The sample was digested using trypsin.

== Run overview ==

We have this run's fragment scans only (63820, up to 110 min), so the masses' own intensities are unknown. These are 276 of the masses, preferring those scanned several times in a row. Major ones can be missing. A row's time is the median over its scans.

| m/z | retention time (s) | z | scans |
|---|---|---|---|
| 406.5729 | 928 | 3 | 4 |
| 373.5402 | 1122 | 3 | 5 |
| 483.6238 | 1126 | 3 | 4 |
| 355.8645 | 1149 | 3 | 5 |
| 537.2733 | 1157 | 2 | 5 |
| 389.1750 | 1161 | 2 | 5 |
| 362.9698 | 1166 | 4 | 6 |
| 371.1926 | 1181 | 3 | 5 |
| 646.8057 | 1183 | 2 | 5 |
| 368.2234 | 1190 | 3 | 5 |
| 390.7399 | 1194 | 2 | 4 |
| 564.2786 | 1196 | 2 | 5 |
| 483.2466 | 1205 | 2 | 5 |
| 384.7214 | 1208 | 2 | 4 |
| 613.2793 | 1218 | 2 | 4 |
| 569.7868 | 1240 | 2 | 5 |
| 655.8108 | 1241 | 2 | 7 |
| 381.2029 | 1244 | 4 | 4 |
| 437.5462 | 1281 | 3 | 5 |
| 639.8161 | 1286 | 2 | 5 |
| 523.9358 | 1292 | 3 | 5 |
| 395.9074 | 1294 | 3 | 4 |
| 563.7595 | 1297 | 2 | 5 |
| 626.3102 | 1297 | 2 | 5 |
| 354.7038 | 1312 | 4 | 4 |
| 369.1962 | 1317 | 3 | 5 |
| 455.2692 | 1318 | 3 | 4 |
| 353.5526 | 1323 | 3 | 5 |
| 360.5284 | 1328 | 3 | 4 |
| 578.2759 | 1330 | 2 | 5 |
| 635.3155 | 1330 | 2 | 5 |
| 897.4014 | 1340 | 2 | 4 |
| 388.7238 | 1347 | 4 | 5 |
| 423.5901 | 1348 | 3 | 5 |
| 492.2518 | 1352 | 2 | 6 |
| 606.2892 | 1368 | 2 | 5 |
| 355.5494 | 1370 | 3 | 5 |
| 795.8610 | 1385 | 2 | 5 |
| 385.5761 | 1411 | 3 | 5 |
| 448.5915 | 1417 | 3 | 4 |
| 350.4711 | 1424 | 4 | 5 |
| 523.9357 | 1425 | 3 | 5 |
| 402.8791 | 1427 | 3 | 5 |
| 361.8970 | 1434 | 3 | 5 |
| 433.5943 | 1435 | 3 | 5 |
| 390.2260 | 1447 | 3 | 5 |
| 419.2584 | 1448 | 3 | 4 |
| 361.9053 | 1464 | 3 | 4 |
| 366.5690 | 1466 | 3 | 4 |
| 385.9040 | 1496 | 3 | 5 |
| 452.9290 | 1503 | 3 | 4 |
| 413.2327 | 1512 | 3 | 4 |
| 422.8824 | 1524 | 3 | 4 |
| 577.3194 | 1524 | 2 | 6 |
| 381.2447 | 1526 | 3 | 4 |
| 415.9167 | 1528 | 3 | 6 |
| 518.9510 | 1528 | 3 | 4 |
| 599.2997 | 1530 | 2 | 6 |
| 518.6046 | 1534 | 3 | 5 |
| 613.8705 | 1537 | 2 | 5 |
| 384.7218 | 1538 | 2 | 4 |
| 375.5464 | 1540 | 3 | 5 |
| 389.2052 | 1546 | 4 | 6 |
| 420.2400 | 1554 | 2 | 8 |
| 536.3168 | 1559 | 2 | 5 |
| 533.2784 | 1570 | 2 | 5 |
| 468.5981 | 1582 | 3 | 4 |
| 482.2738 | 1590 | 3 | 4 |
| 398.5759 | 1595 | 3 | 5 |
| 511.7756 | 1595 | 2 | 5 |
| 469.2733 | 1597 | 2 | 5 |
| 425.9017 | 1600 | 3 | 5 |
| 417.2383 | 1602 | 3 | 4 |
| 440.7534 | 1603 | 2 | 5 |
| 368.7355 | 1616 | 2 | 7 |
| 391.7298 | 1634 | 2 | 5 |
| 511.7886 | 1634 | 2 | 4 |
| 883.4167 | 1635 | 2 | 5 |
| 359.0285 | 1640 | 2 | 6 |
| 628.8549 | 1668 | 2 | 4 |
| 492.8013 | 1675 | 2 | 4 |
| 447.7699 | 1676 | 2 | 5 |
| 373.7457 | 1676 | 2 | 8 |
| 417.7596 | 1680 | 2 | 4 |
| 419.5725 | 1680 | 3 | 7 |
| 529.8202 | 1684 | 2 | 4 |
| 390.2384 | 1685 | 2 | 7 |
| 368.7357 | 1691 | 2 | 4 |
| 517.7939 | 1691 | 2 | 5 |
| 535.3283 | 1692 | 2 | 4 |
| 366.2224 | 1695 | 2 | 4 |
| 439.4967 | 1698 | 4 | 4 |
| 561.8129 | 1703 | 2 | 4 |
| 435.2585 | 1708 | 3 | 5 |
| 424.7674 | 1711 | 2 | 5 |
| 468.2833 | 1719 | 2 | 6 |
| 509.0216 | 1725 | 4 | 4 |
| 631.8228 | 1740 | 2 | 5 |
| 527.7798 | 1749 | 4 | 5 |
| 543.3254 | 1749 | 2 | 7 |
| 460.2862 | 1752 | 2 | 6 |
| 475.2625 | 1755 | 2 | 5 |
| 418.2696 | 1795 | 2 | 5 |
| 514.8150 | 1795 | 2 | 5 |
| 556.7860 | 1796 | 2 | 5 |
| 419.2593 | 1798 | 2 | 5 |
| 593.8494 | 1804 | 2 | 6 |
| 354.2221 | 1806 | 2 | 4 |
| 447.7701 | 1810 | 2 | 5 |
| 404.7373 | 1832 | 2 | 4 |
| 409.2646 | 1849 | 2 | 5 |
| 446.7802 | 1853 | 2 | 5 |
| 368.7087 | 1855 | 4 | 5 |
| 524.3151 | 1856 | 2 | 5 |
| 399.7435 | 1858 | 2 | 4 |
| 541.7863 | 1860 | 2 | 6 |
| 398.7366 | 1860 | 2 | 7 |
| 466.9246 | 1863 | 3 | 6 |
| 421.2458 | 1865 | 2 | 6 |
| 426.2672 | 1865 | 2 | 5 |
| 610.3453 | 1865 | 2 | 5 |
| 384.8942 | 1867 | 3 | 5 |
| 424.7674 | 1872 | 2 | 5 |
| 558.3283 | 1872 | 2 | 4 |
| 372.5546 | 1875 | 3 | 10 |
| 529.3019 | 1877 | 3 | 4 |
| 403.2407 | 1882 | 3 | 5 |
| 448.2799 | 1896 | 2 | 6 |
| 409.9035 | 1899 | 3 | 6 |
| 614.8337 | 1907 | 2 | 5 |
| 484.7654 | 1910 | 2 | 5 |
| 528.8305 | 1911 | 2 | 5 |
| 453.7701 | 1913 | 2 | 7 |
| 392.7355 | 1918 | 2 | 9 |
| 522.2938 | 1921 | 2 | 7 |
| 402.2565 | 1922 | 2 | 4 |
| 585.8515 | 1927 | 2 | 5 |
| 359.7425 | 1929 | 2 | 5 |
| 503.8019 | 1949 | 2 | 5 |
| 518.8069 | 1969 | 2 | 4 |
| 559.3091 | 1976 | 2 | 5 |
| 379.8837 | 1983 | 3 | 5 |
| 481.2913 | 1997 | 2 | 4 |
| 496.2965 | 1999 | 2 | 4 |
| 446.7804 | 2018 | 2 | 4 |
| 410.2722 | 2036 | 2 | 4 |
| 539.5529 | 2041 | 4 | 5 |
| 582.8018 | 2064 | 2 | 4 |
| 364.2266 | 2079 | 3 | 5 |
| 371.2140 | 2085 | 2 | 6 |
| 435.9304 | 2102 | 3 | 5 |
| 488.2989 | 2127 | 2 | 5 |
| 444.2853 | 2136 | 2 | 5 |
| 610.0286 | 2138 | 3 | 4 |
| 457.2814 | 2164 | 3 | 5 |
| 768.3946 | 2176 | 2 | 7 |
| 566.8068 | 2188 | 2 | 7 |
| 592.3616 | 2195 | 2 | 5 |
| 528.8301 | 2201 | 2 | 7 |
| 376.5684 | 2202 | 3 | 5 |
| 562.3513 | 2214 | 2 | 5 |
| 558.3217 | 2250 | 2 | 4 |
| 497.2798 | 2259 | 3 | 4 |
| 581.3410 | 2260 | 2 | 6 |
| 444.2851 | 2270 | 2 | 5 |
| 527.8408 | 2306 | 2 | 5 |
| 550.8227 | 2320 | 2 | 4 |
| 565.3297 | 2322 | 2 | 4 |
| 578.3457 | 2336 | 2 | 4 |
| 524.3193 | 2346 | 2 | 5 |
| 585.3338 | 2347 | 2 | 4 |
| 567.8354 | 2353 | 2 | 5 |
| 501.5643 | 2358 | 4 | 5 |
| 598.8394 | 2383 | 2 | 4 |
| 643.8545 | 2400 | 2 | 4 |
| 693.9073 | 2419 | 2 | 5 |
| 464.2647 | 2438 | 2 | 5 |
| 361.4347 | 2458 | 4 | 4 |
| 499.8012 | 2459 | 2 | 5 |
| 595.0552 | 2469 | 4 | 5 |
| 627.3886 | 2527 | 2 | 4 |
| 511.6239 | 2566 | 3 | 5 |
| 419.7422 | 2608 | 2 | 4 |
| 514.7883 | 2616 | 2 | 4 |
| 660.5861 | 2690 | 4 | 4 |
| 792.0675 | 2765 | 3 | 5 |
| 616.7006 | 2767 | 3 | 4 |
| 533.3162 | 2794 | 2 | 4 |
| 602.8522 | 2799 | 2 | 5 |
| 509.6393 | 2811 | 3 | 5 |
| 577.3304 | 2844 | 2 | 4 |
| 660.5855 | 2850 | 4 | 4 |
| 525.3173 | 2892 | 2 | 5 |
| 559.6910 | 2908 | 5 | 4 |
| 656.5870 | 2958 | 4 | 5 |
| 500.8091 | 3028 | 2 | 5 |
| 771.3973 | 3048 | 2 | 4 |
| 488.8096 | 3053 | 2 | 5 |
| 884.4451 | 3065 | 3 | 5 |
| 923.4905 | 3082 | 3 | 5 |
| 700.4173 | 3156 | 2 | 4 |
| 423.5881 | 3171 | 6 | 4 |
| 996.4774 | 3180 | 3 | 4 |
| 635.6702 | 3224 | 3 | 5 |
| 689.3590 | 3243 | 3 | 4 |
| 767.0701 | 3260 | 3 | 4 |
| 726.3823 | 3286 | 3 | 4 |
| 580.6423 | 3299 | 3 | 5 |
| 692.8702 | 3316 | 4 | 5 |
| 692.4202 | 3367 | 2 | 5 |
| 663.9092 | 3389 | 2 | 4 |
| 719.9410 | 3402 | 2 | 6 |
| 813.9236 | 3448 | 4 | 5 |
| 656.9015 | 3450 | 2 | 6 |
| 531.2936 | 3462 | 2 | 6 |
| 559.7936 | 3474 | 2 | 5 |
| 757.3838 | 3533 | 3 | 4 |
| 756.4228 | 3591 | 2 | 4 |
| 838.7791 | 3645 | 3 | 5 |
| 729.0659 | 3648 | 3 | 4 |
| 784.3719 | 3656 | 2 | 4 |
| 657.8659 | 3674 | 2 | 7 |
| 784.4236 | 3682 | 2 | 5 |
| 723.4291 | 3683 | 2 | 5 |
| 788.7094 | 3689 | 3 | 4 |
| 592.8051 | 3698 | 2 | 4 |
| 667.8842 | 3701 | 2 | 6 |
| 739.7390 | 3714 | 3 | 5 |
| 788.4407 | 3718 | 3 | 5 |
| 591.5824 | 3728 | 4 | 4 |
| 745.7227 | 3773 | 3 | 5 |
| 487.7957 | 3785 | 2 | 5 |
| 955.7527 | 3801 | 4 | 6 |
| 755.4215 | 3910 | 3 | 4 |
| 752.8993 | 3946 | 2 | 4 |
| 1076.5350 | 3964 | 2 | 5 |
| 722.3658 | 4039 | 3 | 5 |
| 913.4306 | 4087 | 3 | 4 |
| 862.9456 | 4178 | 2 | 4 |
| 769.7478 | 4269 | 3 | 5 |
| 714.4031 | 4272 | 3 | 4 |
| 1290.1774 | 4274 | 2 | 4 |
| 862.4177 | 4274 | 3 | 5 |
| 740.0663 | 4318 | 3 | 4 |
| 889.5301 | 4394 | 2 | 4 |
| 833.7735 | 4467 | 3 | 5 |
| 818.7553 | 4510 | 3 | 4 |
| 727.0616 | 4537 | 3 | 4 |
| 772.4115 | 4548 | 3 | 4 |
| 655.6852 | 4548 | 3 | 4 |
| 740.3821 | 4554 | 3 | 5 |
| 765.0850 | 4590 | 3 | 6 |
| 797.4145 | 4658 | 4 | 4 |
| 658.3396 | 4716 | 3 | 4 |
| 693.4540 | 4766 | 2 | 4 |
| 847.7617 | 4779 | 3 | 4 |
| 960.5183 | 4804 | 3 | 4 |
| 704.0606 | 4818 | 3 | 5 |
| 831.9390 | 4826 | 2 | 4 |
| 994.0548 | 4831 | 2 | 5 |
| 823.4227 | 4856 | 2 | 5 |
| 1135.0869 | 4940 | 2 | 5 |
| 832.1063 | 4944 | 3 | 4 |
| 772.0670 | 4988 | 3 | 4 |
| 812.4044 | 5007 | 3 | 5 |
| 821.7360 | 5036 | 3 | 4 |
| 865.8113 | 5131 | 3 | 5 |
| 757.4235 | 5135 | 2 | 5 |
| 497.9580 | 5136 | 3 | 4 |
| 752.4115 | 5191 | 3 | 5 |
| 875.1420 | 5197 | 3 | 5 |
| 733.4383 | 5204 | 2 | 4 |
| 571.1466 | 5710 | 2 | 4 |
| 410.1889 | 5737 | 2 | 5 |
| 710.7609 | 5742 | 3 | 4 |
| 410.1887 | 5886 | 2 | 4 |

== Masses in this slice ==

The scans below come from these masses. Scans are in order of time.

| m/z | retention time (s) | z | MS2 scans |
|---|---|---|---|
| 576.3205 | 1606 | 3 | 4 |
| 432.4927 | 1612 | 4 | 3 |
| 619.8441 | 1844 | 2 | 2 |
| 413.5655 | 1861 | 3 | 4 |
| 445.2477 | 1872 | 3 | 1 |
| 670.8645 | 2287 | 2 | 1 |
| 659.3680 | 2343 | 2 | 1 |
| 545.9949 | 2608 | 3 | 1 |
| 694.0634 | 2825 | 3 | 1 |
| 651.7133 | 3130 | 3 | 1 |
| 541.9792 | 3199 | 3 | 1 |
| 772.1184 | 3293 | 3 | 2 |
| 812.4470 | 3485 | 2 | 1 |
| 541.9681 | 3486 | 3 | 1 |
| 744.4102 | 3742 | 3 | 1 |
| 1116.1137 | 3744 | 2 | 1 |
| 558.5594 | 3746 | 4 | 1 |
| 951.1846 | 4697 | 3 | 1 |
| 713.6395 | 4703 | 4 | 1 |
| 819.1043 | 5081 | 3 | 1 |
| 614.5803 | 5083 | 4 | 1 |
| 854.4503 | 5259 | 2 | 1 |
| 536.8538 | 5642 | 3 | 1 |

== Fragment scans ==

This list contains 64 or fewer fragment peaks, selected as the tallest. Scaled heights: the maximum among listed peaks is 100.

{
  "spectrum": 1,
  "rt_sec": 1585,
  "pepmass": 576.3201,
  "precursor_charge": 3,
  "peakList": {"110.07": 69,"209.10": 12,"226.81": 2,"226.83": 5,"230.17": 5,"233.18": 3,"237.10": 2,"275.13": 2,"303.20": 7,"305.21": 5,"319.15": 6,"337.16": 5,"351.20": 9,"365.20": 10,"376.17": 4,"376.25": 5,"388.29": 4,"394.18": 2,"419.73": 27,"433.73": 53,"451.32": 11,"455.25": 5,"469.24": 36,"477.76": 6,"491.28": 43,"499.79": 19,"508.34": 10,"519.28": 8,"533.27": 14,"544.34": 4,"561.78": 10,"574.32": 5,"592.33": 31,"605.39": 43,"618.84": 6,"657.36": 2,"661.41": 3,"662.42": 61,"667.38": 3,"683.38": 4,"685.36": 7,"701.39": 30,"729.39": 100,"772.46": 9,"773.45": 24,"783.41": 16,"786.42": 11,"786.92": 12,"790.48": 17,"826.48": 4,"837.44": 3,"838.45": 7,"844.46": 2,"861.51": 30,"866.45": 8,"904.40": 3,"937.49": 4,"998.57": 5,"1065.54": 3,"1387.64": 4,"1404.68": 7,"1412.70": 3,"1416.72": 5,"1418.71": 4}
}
Candidates:
1. [TMTpro]-ADTHHAQGPGK[TMTpro] (confidence 99%)
Fragment matches:
b4	729.39
imm(H)	110.07
y4	662.42
b5^2	433.73
y3	605.39
b2	491.28
b6^2	469.24
b3	592.33
a4	701.39
y6	861.51
y5-NH3	773.45
y7^2	499.79
y5	790.48
b7^2	533.27
internal HA	209.10
y1	451.32
b8^2	561.78
y2	508.34
b4^2	365.20
b5	866.45
y3^2	303.20
a5	838.45
y9^2	618.84
b1	376.25
y7	998.57
whole tag	305.21
internal HAQ	337.16
b3-H2O	574.32
internal THH	376.17
b6	937.49
b7	1065.54
internal HH	275.13
internal HAQG	394.18

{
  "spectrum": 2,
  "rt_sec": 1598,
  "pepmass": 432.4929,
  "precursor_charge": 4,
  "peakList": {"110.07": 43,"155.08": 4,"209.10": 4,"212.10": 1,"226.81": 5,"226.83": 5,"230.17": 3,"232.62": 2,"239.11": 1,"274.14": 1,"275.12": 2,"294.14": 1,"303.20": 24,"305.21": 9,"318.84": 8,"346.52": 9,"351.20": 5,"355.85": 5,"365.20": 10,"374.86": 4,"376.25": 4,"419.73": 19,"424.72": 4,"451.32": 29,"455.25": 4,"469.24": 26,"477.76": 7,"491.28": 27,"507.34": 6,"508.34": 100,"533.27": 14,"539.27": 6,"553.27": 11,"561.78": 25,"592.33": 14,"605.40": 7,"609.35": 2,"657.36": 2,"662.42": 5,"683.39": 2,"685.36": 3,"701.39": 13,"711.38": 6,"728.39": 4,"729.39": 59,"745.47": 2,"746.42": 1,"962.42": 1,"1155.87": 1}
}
The same neutral mass as scan 1, at another charge and at about the same time. The peaks in common include that scan's b6^2, b7^2, b8^2, y1, y2, y3, y3^2 and y4.
Candidates:
1. [TMTpro]-ADTHHAQGPGK[TMTpro] (confidence 99%)
Fragment matches:
y2	508.34
b4	729.39
imm(H)	110.07
y1	451.32
b2	491.28
b6^2	469.24
b8^2	561.78
y3^2	303.20
b7^2	533.27
b3	592.33
a4	701.39
b8-NH3^2	553.27
b4^2	365.20
whole tag	305.21
y3	605.40
b4-H2O	711.38
y4	662.42
b7^3	355.85
b1	376.25
b5-H2O^2	424.72
b8^3	374.86
internal HA	209.10
internal GP	155.08
internal HH	275.12
internal GPG	212.10
internal TH	239.11

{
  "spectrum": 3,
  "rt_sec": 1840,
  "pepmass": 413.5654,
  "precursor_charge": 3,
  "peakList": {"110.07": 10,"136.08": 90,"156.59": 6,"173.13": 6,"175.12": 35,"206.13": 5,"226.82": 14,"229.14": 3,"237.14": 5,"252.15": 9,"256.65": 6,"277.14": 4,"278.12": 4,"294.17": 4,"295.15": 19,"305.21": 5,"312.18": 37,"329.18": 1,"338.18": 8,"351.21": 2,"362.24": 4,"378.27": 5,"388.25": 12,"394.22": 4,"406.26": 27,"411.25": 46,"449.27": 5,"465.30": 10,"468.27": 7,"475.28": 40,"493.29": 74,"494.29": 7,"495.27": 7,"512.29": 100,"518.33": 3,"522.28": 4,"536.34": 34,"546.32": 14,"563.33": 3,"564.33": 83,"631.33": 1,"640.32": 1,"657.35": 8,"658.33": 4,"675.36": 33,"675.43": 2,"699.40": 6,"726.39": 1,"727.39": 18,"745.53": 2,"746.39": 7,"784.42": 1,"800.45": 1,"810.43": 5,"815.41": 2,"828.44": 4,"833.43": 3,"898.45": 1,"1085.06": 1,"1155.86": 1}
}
Candidates:
1. [TMTpro]-TSAYTVHR (confidence 99%)
Fragment matches:
y4	512.29
imm(Y)	136.08
b3	564.33
b2	493.29
y3	411.25
b2-H2O	475.28
y2	312.18
y1	175.12
a3	536.34
y5	675.36
b1	406.26
y2-NH3	295.15
b4	727.39
b3-H2O	546.32
imm(H)	110.07
a2	465.30
y5^2	338.18
y5-H2O	657.35
y4-NH3	495.27
y6	746.39
a4	699.40
y2^2	156.59
y4^2	256.65
whole tag	305.21
internal VH	237.14
y3^2	206.13
a1	378.27
b5-H2O	810.43
y3-NH3	394.22
y5-NH3	658.33
b5	828.44
y2-H2O	294.17
y7	833.43
y7-H2O	815.41
y5-H2O^2	329.18
a5	800.45

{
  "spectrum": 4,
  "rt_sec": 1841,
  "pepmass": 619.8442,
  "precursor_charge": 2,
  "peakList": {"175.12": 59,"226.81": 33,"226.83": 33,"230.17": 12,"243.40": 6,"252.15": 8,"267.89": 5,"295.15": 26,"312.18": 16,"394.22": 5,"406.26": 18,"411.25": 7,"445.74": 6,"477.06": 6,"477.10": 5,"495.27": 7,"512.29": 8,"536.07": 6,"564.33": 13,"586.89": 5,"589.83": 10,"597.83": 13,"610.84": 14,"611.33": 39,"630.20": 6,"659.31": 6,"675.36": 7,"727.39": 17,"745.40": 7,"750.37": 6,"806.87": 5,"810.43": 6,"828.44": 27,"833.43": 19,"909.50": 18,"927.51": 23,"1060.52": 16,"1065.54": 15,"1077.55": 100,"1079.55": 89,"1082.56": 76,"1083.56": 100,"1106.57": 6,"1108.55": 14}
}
The same neutral mass as scan 3, at another charge and at about the same time. Recurring here: that scan's b4, b5, y1, y2, y3, y4, y5 and y7.
Candidates:
1. [TMTpro]-TSAYTVHR (confidence 99%)
Fragment matches:
y1	175.12
p-NH3^2	611.33
b5	828.44
y2-NH3	295.15
b6	927.51
y7	833.43
b6-H2O	909.50
b1	406.26
b4	727.39
y2	312.18
p-H2O^2	610.84
b3	564.33
y4	512.29
y3	411.25
y4-NH3	495.27
y5	675.36
b5-H2O	810.43
y3-NH3	394.22

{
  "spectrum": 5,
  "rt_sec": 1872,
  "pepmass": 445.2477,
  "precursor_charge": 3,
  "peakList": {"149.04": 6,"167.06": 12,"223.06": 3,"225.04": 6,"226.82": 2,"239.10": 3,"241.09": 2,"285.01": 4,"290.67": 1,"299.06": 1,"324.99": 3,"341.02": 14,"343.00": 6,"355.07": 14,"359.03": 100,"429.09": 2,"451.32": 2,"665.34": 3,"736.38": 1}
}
Candidates:
1. [TMTpro]-STGDAM[Oxidation]K[TMTpro] (confidence 90%)
Fragment matches:
b4	665.34
y1	451.32
b5	736.38

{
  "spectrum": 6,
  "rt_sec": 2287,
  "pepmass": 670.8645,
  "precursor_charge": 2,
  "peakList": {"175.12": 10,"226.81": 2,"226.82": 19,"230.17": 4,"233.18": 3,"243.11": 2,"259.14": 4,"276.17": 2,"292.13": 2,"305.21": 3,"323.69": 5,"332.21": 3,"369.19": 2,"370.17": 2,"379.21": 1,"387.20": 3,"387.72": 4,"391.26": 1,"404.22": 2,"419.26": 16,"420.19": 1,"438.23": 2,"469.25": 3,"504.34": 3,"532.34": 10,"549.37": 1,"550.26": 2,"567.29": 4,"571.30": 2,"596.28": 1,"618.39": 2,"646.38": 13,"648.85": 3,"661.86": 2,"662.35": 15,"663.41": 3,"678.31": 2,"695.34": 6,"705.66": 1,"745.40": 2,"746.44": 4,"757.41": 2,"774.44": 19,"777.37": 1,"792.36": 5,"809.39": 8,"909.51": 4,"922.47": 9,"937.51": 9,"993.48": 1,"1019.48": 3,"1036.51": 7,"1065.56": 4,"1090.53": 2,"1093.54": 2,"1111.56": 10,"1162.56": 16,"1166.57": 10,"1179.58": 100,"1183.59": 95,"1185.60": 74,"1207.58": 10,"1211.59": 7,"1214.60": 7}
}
Candidates:
1. [TMTpro]-NLNQYQTR (confidence 99%)
Fragment matches:
b4	774.44
b1	419.26
p-NH3^2	662.35
b3	646.38
y1	175.12
b2	532.34
y7	922.47
b5	937.51
y6	809.39
y5	695.34
y6-NH3	792.36
b6	1065.56
a4	746.44
y2-NH3	259.14
y4	567.29
a5	909.51
a2	504.34
whole tag	305.21
y3-NH3	387.20
y3	404.22
y2	276.17
p-H2O^2	661.86
b4-NH3	757.41
y4-NH3	550.26
a3	618.39
y5-NH3	678.31
a1	391.26
internal QYQ	420.19

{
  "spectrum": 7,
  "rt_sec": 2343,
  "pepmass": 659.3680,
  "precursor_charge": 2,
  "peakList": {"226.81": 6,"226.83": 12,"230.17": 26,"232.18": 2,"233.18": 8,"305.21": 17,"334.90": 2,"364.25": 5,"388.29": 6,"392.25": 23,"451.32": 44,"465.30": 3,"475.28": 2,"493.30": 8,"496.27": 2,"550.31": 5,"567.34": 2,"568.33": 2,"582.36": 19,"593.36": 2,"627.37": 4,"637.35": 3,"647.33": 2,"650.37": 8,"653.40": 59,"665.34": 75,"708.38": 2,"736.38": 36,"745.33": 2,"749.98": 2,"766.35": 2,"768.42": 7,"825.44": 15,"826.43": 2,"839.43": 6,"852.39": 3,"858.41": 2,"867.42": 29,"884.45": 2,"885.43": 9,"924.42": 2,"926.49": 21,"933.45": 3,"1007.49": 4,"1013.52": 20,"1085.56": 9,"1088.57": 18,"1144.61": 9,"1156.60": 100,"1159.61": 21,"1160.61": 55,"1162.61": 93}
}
Relative to scan 5, this peptide measures about 16.00 Da lighter. Shared peaks include that scan's b4, b5 and y1.
Candidates:
1. [TMTpro]-STGDAMK[TMTpro] (confidence 99%)
Fragment matches:
b4	665.34
y3	653.40
y1	451.32
b5	736.38
b6	867.42
b1	392.25
y6	926.49
y2	582.36
whole tag	305.21
y5	825.44
b2	493.30
p-H2O^2	650.37
y4	768.42
a6	839.43
b3	550.31
a1	364.25
a2	465.30
b4-H2O	647.33
b2-H2O	475.28
a5	708.38

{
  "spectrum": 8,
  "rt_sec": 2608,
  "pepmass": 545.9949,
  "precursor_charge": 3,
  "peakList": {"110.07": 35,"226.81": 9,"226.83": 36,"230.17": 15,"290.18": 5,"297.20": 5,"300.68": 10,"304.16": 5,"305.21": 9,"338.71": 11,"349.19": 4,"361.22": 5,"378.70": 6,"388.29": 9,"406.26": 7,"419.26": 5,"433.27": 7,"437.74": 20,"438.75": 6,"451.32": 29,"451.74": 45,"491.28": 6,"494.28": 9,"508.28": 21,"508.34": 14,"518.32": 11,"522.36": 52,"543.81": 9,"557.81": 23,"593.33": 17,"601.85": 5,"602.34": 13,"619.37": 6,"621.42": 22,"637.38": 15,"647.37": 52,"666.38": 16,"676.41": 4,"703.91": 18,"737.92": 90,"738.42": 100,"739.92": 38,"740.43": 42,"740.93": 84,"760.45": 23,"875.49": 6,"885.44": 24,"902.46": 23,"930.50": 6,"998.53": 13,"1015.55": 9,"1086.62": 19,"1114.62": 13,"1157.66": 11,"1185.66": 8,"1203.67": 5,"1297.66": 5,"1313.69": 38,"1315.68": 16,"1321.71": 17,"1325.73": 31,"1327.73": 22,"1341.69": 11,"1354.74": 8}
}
Candidates:
1. [TMTpro]-GEQIWPVAK[TMTpro] (confidence 45%)
2. something else (confidence 55%)
Fragment matches:
y2	522.36
y1	451.32
y3	621.42
b6-NH3	998.53
b7	1114.62
a8	1157.66
whole tag	305.21
b6	1015.55
b8	1185.66
b2	491.28

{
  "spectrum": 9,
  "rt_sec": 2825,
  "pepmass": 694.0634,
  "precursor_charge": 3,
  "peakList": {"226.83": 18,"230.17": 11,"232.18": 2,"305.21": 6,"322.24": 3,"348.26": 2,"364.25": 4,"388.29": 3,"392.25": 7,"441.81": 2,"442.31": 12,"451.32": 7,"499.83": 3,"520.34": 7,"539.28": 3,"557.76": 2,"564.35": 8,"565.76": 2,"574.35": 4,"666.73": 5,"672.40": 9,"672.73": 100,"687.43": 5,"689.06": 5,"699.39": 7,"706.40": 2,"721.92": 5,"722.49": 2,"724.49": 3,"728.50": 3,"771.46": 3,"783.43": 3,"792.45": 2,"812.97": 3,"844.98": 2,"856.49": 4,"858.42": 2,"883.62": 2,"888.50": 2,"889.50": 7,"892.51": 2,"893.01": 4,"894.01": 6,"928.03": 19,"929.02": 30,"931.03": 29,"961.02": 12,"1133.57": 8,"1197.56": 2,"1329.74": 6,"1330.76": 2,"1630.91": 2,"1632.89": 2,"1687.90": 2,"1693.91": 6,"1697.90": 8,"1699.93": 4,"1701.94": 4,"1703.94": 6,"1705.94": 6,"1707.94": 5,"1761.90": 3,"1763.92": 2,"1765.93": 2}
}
Candidates:
1. [TMTpro]-SM[Oxidation]VISDEDK[TMTpro]K[TMTpro] (confidence 90%)
Fragment matches:
p-CH4SO^3	672.73
y2^2	442.31
b8-CH4SO	1133.57
y4^2	564.35
y1	451.32
b1	392.25
b6-CH4SO	889.50
whole tag	305.21
y6	1329.74
b4-CH4SO	687.43
y7^2	721.92
a1	364.25
b3-CH4SO	574.35
y9-CH4SO^2	812.97
y3^2	499.83
b2	539.28
y8^2	771.46
y2	883.62
b8	1197.56
y9^2	844.98

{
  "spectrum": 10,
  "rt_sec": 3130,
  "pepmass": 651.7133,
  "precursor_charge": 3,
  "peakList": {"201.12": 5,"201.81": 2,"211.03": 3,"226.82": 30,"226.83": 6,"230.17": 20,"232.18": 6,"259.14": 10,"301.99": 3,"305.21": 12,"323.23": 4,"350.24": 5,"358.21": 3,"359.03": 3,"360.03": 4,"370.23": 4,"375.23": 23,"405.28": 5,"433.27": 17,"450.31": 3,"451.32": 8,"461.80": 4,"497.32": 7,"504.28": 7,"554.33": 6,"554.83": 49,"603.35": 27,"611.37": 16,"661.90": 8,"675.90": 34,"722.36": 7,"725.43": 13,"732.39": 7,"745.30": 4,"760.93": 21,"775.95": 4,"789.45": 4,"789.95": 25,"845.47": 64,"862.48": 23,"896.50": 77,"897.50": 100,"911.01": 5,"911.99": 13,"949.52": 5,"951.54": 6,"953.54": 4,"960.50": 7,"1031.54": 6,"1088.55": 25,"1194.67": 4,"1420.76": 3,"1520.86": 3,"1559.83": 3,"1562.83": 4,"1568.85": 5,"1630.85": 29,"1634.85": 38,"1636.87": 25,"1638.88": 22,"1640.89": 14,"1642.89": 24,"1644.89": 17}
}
Candidates:
1. [TMTpro]-QK[TMTpro]GADLEVEVTR (confidence 99%)
Fragment matches:
y7	845.47
b5^2	554.83
b7^2	675.90
y5	603.35
b9^2	789.95
y10	1088.55
y3	375.23
y11^2	760.93
b1	433.27
b6^2	611.37
b8^2	725.43
whole tag	305.21
y2-NH3	259.14
y4	504.28
y6	732.39
y8	960.50
b4^2	497.32
y9	1031.54
a1	405.28
b3^2	461.80
y3-NH3	358.21
y11	1520.86

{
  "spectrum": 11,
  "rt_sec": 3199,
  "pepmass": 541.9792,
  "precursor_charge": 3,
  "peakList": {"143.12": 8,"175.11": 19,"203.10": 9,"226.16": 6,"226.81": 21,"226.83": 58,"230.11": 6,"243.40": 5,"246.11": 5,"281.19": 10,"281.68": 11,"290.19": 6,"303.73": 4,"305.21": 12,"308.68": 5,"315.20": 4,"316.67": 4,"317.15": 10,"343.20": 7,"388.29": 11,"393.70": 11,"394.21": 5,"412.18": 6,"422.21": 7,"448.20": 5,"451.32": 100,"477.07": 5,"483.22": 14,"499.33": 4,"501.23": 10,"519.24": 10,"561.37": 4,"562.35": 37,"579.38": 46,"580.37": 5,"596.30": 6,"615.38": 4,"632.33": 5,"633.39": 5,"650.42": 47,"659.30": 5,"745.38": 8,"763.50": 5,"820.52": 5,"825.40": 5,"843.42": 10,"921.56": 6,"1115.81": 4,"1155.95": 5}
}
Candidates:
1. TTSSAAIATGLAQK[TMTpro] (confidence 99%)
Fragment matches:
y1	451.32
y3	650.42
y2	579.38
y2-NH3	562.35
a2	175.11
whole tag	305.21
y2-NH3^2	281.68
internal SSAA	317.15
b6	519.24
b6-H2O	501.23
b10-H2O	843.42
b2	203.10
internal SAAI	343.20
y1^2	226.16
y2^2	290.19
internal SAA	230.11
y6	921.56
y3-NH3	633.39
b5	448.20
b7	632.33
internal SSA	246.11
y4	763.50
y5	820.52
y10-H2O^2	615.38
y2-H2O	561.37

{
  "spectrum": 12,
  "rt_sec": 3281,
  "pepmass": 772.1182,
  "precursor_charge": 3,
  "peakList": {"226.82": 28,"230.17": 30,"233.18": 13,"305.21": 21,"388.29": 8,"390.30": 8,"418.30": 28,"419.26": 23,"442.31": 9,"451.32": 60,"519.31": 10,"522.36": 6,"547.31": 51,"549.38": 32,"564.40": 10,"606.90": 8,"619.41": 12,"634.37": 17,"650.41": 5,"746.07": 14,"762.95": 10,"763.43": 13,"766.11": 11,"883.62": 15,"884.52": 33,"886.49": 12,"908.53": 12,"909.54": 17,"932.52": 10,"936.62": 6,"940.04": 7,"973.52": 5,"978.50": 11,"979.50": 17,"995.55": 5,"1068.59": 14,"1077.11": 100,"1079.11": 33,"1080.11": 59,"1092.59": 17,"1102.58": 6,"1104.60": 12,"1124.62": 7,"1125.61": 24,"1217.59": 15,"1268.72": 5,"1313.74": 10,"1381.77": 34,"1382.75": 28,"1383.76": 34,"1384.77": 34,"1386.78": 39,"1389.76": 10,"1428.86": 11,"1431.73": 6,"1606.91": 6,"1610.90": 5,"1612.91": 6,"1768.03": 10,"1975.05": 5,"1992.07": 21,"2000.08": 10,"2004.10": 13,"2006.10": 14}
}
Candidates:
1. [TMTpro]-NQPELSEDTIK[TMTpro]K[TMTpro] (confidence 99%)
Fragment matches:
y1	451.32
b2	547.31
y10^2	884.52
y4^2	549.38
b1	419.26
whole tag	305.21
b8	1217.59
y2	883.62
b5	886.49
p-H2O^3	766.11
y7	1428.86
y10	1768.03
b11^2	932.52
a2	519.31
y2^2	442.31
y5^2	606.90
y11-NH3^2	940.04
b10	1431.73
b7	1102.58
b6	973.52

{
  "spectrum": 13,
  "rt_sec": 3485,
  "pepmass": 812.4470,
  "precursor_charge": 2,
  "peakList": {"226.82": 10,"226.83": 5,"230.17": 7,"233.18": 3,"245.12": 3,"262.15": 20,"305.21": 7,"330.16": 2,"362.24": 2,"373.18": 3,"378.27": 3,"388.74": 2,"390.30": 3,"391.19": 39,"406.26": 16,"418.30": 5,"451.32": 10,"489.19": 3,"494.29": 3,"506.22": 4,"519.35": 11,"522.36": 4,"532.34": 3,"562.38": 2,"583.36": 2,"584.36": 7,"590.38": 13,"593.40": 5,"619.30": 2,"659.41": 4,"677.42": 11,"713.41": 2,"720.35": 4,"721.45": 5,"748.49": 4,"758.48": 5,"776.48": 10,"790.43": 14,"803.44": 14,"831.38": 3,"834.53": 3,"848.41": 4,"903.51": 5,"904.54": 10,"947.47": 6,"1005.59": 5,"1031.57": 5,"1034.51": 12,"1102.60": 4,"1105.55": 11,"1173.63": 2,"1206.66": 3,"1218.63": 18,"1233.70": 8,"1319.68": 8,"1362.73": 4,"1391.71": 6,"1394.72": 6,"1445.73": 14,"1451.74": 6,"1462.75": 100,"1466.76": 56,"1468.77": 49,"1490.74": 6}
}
Candidates:
1. [TMTpro]-TLASVQTLDESR (confidence 99%)
Fragment matches:
y3	391.19
y2	262.15
y11	1218.63
b1	406.26
p-H2O^2	803.44
b3	590.38
y9	1034.51
y10	1105.55
b4	677.42
b2	519.35
b5	776.48
b6	904.54
b9	1233.70
whole tag	305.21
y8	947.47
b7	1005.59
b5-H2O	758.48
y6	720.35
y7	848.41
y4	506.22
b4-H2O	659.41
b10	1362.73
a5	748.49
y4-NH3	489.19
a1	378.27
y2-NH3	245.12
y7-NH3	831.38
y3-H2O	373.18
a3	562.38
y5	619.30
internal TLD	330.16
Further peaks fit a co-eluting peptide: [TMTpro]-INEEIQAAK[TMTpro], charge 2, m/z 812.48; its peaks: y1 451.32, y2 522.36, b2 532.34, y3 593.40, y4 721.45, b4 790.43, y5 834.53, b5 903.51, b6 1031.57, b7 1102.60, y8 1206.66

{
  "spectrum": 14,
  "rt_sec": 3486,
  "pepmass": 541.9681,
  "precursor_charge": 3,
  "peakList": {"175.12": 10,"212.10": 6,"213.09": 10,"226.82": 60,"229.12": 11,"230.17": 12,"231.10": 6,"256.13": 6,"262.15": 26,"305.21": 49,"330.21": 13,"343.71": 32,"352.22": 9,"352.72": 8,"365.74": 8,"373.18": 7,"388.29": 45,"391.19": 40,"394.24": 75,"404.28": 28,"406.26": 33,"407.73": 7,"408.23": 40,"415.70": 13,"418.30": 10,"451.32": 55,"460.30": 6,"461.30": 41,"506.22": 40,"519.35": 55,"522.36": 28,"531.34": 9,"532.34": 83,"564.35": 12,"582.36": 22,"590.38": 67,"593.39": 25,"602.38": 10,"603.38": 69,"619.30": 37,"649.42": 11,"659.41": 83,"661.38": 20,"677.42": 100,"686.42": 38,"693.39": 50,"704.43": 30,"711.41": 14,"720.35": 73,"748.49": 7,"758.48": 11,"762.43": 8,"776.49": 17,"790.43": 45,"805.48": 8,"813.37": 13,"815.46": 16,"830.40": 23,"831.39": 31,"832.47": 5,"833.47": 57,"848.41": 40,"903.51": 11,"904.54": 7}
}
The same neutral mass as scan 13, at another charge and at about the same time. The peaks in common include that scan's b5, b6, y2, y3, y4, y5, y6 and y7.
Candidates:
1. [TMTpro]-TLASVQTLDESR (confidence 99%)
Fragment matches:
b4	677.42
b4-H2O	659.41
y6	720.35
b3	590.38
b2	519.35
whole tag	305.21
y4	506.22
y7	848.41
y3	391.19
y5	619.30
b1	406.26
y7-NH3	831.39
y2	262.15
y7-H2O	830.40
b5	776.49
y7-H2O^2	415.70
b5-H2O	758.48
a4	649.42
y1	175.12
b6	904.54
a5	748.49
y3-H2O	373.18

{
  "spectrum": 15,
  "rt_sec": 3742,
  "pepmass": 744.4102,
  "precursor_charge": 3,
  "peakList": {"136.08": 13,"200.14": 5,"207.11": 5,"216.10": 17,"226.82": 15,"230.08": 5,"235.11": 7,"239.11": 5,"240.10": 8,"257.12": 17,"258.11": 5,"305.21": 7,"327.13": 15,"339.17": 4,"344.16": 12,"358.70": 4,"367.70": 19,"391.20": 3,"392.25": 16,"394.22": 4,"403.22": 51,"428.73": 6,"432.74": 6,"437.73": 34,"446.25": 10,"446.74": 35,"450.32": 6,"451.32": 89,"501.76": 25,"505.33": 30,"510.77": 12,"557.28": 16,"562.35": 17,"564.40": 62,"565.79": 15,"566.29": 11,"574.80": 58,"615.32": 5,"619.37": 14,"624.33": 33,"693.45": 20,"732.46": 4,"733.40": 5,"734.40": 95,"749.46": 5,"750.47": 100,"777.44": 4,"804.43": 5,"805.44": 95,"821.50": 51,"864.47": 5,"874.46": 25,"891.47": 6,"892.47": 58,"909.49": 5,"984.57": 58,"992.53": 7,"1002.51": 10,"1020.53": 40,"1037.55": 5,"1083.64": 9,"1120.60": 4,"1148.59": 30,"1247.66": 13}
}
Candidates:
1. [TMTpro]-SIGGDASQQVYAGELK[TMTpro] (confidence 99%)
Fragment matches:
y4	750.47
b6	805.44
b5	734.40
y1	451.32
y2	564.40
b7	892.47
y6	984.57
y5	821.50
b8	1020.53
b9	1148.59
b2	505.33
b7-H2O	874.46
y3	693.45
internal QQ	257.12
b3	562.35
internal SQ	216.10
b1	392.25
b4	619.37
imm(Y)	136.08
b10	1247.66
internal SQQ	344.16
b8-H2O	1002.51
y7	1083.64
internal AGE-H2O	240.10
whole tag	305.21
a8	992.53
internal YA	235.11
internal GGD	230.08
internal YA-CO	207.11
internal AGE	258.11
a7	864.47
a6	777.44
y4-H2O	732.46
a9	1120.60
internal QVY	391.20

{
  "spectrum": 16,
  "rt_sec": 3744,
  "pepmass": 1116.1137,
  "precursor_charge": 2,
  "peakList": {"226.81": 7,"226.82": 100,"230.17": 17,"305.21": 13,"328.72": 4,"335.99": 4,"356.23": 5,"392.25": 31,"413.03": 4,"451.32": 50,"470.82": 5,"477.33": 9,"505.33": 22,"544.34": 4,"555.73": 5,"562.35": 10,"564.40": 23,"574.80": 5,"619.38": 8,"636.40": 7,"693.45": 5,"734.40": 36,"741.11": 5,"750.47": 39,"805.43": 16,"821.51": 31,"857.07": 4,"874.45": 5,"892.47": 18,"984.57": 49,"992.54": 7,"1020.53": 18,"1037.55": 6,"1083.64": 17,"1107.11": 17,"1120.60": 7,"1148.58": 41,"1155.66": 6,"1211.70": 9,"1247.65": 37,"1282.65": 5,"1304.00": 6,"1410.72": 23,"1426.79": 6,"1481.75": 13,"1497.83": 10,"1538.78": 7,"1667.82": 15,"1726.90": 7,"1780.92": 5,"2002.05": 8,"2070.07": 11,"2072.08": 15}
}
The same neutral mass as scan 15, at another charge and at about the same time. Shared peaks include scan 15's b10, y1, y2, y3, y4, y5, y6 and y7.
Candidates:
1. [TMTpro]-SIGGDASQQVYAGELK[TMTpro] (confidence 99%)
Fragment matches:
y1	451.32
y6	984.57
b9	1148.58
y4	750.47
b10	1247.65
b5	734.40
y5	821.51
b1	392.25
b11	1410.72
y2	564.40
b2	505.33
b8	1020.53
b7	892.47
y7	1083.64
p-H2O^2	1107.11
b6	805.43
b14	1667.82
b12	1481.75
whole tag	305.21
y11	1497.83
b3	562.35
y8	1211.70
a2	477.33
b4	619.38
a8	992.54
b13	1538.78
a9	1120.60
y14	1726.90
y10	1426.79
y3	693.45
b7-H2O	874.45
b3-H2O	544.34

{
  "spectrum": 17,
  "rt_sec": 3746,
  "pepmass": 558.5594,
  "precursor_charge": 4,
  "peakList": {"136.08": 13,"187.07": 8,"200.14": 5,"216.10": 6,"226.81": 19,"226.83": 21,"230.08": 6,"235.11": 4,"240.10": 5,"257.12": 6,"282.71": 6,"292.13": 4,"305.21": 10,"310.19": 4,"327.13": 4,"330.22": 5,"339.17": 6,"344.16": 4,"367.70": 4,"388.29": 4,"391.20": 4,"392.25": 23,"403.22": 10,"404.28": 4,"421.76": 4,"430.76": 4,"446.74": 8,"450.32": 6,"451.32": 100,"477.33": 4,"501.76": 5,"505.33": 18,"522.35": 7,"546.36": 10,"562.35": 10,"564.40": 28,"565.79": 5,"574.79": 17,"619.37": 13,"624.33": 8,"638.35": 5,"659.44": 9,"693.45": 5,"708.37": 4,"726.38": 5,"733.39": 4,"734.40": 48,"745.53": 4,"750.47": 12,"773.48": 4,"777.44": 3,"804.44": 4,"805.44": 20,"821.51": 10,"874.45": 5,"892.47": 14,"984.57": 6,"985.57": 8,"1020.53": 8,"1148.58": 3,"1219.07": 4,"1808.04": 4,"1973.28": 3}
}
The same neutral mass as scan 15, at another charge and at about the same time. Shared peaks include that scan's b8, b9, y1, y2, y3, y4, y5 and y6.
Candidates:
1. [TMTpro]-SIGGDASQQVYAGELK[TMTpro] (confidence 99%)
Fragment matches:
y1	451.32
b5	734.40
y2	564.40
b1	392.25
b6	805.44
b2	505.33
b7	892.47
imm(Y)	136.08
b4	619.37
y4	750.47
y5	821.51
whole tag	305.21
b3	562.35
b8	1020.53
y6 13C	985.57
internal DA	187.07
internal SQ	216.10
y6	984.57
internal GGD	230.08
y2^2	282.71
internal QQ	257.12
y3	693.45
b7-H2O	874.45
internal SQQ	344.16
internal YAG	292.13
internal YA	235.11
internal QVY	391.20
a2	477.33
a6	777.44
b9	1148.58

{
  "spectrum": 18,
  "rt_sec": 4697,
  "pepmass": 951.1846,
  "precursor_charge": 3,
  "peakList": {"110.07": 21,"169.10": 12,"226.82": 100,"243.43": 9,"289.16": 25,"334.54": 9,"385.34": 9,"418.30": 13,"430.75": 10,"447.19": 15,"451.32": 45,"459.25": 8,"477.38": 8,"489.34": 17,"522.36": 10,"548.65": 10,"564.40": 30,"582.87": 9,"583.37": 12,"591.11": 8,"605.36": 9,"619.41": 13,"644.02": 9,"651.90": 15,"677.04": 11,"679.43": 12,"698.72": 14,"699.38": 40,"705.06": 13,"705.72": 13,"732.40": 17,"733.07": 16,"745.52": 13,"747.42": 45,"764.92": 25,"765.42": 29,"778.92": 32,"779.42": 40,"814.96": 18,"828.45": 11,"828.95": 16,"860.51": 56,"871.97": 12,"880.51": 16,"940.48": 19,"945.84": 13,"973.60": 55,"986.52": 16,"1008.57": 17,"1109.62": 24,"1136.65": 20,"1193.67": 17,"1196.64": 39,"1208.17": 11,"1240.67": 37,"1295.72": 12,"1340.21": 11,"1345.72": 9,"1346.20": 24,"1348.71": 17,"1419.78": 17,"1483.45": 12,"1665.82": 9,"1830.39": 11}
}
Candidates:
1. [TMTpro]-LAEEIIYGPEHVSTGASNDIK[TMTpro] (confidence 99%)
Fragment matches:
b5	860.51
b6	973.60
y1	451.32
b4	747.42
b11^2 13C	779.42
y9	1196.64
b11^2	778.92
y2	564.40
y8	1109.62
imm(H)	110.07
b7	1136.65
b8	1193.67
y7	1008.57
b10	1419.78
b2	489.34
b12^2 13C	828.95
b16^2	986.52
y5	880.51
internal YGPE	447.19
b1	418.30
b13^2	871.97
y3	679.43
y10	1295.72
b12^2	828.45

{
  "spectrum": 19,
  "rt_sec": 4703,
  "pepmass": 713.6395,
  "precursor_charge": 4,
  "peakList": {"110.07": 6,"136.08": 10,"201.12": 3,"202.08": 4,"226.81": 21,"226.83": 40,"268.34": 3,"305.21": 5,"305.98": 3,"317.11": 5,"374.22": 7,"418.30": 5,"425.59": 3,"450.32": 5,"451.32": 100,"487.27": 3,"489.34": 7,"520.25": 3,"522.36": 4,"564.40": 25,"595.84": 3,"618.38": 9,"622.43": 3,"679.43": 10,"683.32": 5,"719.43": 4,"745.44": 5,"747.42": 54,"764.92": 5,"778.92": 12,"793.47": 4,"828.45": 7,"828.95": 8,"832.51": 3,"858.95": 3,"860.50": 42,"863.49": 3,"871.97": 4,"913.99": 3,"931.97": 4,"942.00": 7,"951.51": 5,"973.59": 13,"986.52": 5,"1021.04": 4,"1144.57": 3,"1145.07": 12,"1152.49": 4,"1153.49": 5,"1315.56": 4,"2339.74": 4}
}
Same neutral mass as scan 18, in a different charge state and at about the same time. The peaks in common include scan 18's b6, b11^2, b12^2, b13^2, b16^2, y1, y2 and y3.
Candidates:
1. [TMTpro]-LAEEIIYGPEHVSTGASNDIK[TMTpro] (confidence 99%)
Fragment matches:
y1	451.32
b4	747.42
b5	860.50
y2	564.40
b6	973.59
b11^2	778.92
y3	679.43
imm(Y)	136.08
b3	618.38
b12^2 13C	828.95
b2	489.34
b12^2	828.45
b15-H2O^2	942.00
imm(H)	110.07
whole tag	305.21
b1	418.30
internal SND	317.11
b16^2	986.52
b17-H2O^2	1021.04
internal SN	202.08
y4	793.47
b13^2	871.97
a4	719.43
a5	832.51
y5-NH3	863.49
b19^2	1144.57

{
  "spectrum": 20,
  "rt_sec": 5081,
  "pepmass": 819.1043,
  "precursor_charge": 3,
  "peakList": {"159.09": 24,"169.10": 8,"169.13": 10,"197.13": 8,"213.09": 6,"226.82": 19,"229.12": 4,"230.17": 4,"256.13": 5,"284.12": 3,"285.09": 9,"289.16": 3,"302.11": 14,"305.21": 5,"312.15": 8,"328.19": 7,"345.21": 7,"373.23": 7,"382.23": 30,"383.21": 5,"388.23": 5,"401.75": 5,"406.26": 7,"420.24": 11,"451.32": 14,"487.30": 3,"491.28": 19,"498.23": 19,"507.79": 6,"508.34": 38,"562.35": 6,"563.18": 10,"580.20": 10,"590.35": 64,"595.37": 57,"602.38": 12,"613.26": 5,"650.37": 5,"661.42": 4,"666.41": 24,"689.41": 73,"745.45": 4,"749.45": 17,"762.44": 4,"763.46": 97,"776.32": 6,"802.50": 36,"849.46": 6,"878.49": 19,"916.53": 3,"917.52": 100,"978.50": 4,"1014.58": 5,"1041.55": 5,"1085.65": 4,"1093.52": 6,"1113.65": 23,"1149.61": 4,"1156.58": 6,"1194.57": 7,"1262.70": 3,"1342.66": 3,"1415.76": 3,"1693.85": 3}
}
Candidates:
1. [TMTpro]-DAVVIDPVWDYDPASGK[TMTpro] (confidence 99%)
Fragment matches:
b6	917.52
y5	763.46
b4	689.41
b3	590.35
y3	595.37
y2	508.34
b5	802.50
y5^2	382.23
y4	666.41
imm(W)	159.09
b8	1113.65
internal DPVW	498.23
b2	491.28
y6	878.49
y1	451.32
internal WD	302.11
b1	420.24
internal WDYD	580.20
internal PV-CO	169.13
internal DPV	312.15
internal PA	169.10
internal PV	197.13
y5-H2O^2	373.23
internal VID	328.19
y8	1156.58
internal PVWDYD	776.32
internal DP	213.09
a3	562.35
y7	1041.55
internal PAS	256.13
internal PVW	383.21
whole tag	305.21
b7	1014.58
y5-H2O	745.45
a4	661.42
a8	1085.65
internal ID	229.12
y9	1342.66
internal DPA	284.12

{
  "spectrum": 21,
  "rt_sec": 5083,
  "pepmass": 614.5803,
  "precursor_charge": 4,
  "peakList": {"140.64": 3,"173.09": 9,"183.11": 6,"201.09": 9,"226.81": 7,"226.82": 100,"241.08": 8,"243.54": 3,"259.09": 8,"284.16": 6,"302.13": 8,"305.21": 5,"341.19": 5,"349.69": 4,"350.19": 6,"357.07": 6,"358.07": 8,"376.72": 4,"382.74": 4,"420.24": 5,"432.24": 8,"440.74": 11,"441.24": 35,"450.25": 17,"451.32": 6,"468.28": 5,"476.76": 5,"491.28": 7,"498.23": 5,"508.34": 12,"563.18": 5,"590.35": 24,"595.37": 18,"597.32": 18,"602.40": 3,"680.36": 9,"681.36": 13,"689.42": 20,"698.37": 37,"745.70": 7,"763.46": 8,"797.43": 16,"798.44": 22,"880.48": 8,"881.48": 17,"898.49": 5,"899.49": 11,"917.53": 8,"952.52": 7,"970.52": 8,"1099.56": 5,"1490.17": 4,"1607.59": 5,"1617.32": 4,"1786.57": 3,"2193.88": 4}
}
The same neutral mass as scan 20, in a different charge state and at about the same time. The peaks in common include that scan's b2, b3, b4, b6, y1, y2, y3 and y5.
Candidates:
1. [TMTpro]-DAVVIDPVWDYDPASGK[TMTpro] (confidence 99%)
Fragment matches:
b3	590.35
b4	689.42
y3	595.37
y2	508.34
b6	917.53
y5	763.46
b2	491.28
y1	451.32
b1	420.24
whole tag	305.21

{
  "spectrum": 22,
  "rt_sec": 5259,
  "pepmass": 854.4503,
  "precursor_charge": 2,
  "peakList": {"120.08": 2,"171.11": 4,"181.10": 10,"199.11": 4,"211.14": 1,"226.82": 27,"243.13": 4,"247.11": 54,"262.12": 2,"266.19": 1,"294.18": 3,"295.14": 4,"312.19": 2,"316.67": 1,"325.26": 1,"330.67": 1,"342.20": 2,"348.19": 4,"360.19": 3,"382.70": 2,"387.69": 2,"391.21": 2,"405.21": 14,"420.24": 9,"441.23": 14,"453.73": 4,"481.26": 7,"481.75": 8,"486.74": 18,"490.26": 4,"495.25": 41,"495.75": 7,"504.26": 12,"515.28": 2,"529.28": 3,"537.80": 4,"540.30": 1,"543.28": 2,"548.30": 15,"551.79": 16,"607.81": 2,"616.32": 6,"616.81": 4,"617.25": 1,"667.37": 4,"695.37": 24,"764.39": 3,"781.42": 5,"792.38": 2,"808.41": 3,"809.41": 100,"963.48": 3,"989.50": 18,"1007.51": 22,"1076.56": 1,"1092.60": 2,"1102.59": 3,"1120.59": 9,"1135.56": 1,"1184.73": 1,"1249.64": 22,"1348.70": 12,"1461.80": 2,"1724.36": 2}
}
Candidates:
1. [TMTpro]-DQFNPTIEVIPM (confidence 99%)
Fragment matches:
b4	809.41
y2	247.11
b3	695.37
b8	1249.64
b6	1007.51
b6-H2O	989.50
b2	548.30
internal PTIE	441.23
b9	1348.70
internal PT-H2O	181.10
b1	420.24
b7	1120.59
a4	781.42
internal IE	243.13
a3	667.37
internal PT-CO	171.11
internal PT	199.11
internal PTI-H2O	294.18
y3	360.19
b7-H2O	1102.59
a7	1092.60
internal FN	262.12
internal PTI	312.19
b4-NH3	792.38
b10	1461.80
imm(F)	120.08
internal IEV	342.20
internal IP	211.14

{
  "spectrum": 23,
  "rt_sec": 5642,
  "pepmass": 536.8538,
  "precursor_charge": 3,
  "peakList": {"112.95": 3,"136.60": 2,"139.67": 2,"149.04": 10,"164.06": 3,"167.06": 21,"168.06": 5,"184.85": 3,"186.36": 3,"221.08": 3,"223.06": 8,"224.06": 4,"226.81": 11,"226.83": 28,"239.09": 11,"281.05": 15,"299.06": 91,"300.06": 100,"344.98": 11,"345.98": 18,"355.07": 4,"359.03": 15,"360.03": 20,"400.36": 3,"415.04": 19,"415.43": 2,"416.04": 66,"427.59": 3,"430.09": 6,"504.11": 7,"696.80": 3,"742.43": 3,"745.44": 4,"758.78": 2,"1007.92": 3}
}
Candidates: no reliable match

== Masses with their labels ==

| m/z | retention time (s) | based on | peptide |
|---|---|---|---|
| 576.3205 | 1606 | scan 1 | [TMTpro]-ADTHHAQGPGK[TMTpro] |
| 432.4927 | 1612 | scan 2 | [TMTpro]-ADTHHAQGPGK[TMTpro] |
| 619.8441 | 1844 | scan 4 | [TMTpro]-TSAYTVHR |
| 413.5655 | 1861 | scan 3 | [TMTpro]-TSAYTVHR |
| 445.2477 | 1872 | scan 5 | [TMTpro]-STGDAM[Oxidation]K[TMTpro] |
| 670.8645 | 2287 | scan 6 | [TMTpro]-NLNQYQTR |
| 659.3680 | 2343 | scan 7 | [TMTpro]-STGDAMK[TMTpro] |
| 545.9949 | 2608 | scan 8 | [TMTpro]-GEQIWPVAK[TMTpro] (only a guess) |
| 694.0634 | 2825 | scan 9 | [TMTpro]-SM[Oxidation]VISDEDK[TMTpro]K[TMTpro] |
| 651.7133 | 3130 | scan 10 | [TMTpro]-QK[TMTpro]GADLEVEVTR |
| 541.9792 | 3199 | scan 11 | TTSSAAIATGLAQK[TMTpro] |
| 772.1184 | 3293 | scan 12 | [TMTpro]-NQPELSEDTIK[TMTpro]K[TMTpro] |
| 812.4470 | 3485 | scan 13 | [TMTpro]-TLASVQTLDESR |
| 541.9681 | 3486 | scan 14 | [TMTpro]-TLASVQTLDESR |
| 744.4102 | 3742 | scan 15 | [TMTpro]-SIGGDASQQVYAGELK[TMTpro] |
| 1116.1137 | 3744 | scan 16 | [TMTpro]-SIGGDASQQVYAGELK[TMTpro] |
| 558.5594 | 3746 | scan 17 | [TMTpro]-SIGGDASQQVYAGELK[TMTpro] |
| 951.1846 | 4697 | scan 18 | [TMTpro]-LAEEIIYGPEHVSTGASNDIK[TMTpro] |
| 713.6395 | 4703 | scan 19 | [TMTpro]-LAEEIIYGPEHVSTGASNDIK[TMTpro] |
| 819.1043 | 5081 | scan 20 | [TMTpro]-DAVVIDPVWDYDPASGK[TMTpro] |
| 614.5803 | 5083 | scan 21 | [TMTpro]-DAVVIDPVWDYDPASGK[TMTpro] |
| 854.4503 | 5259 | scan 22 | [TMTpro]-DQFNPTIEVIPM |
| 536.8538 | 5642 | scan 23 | not assigned |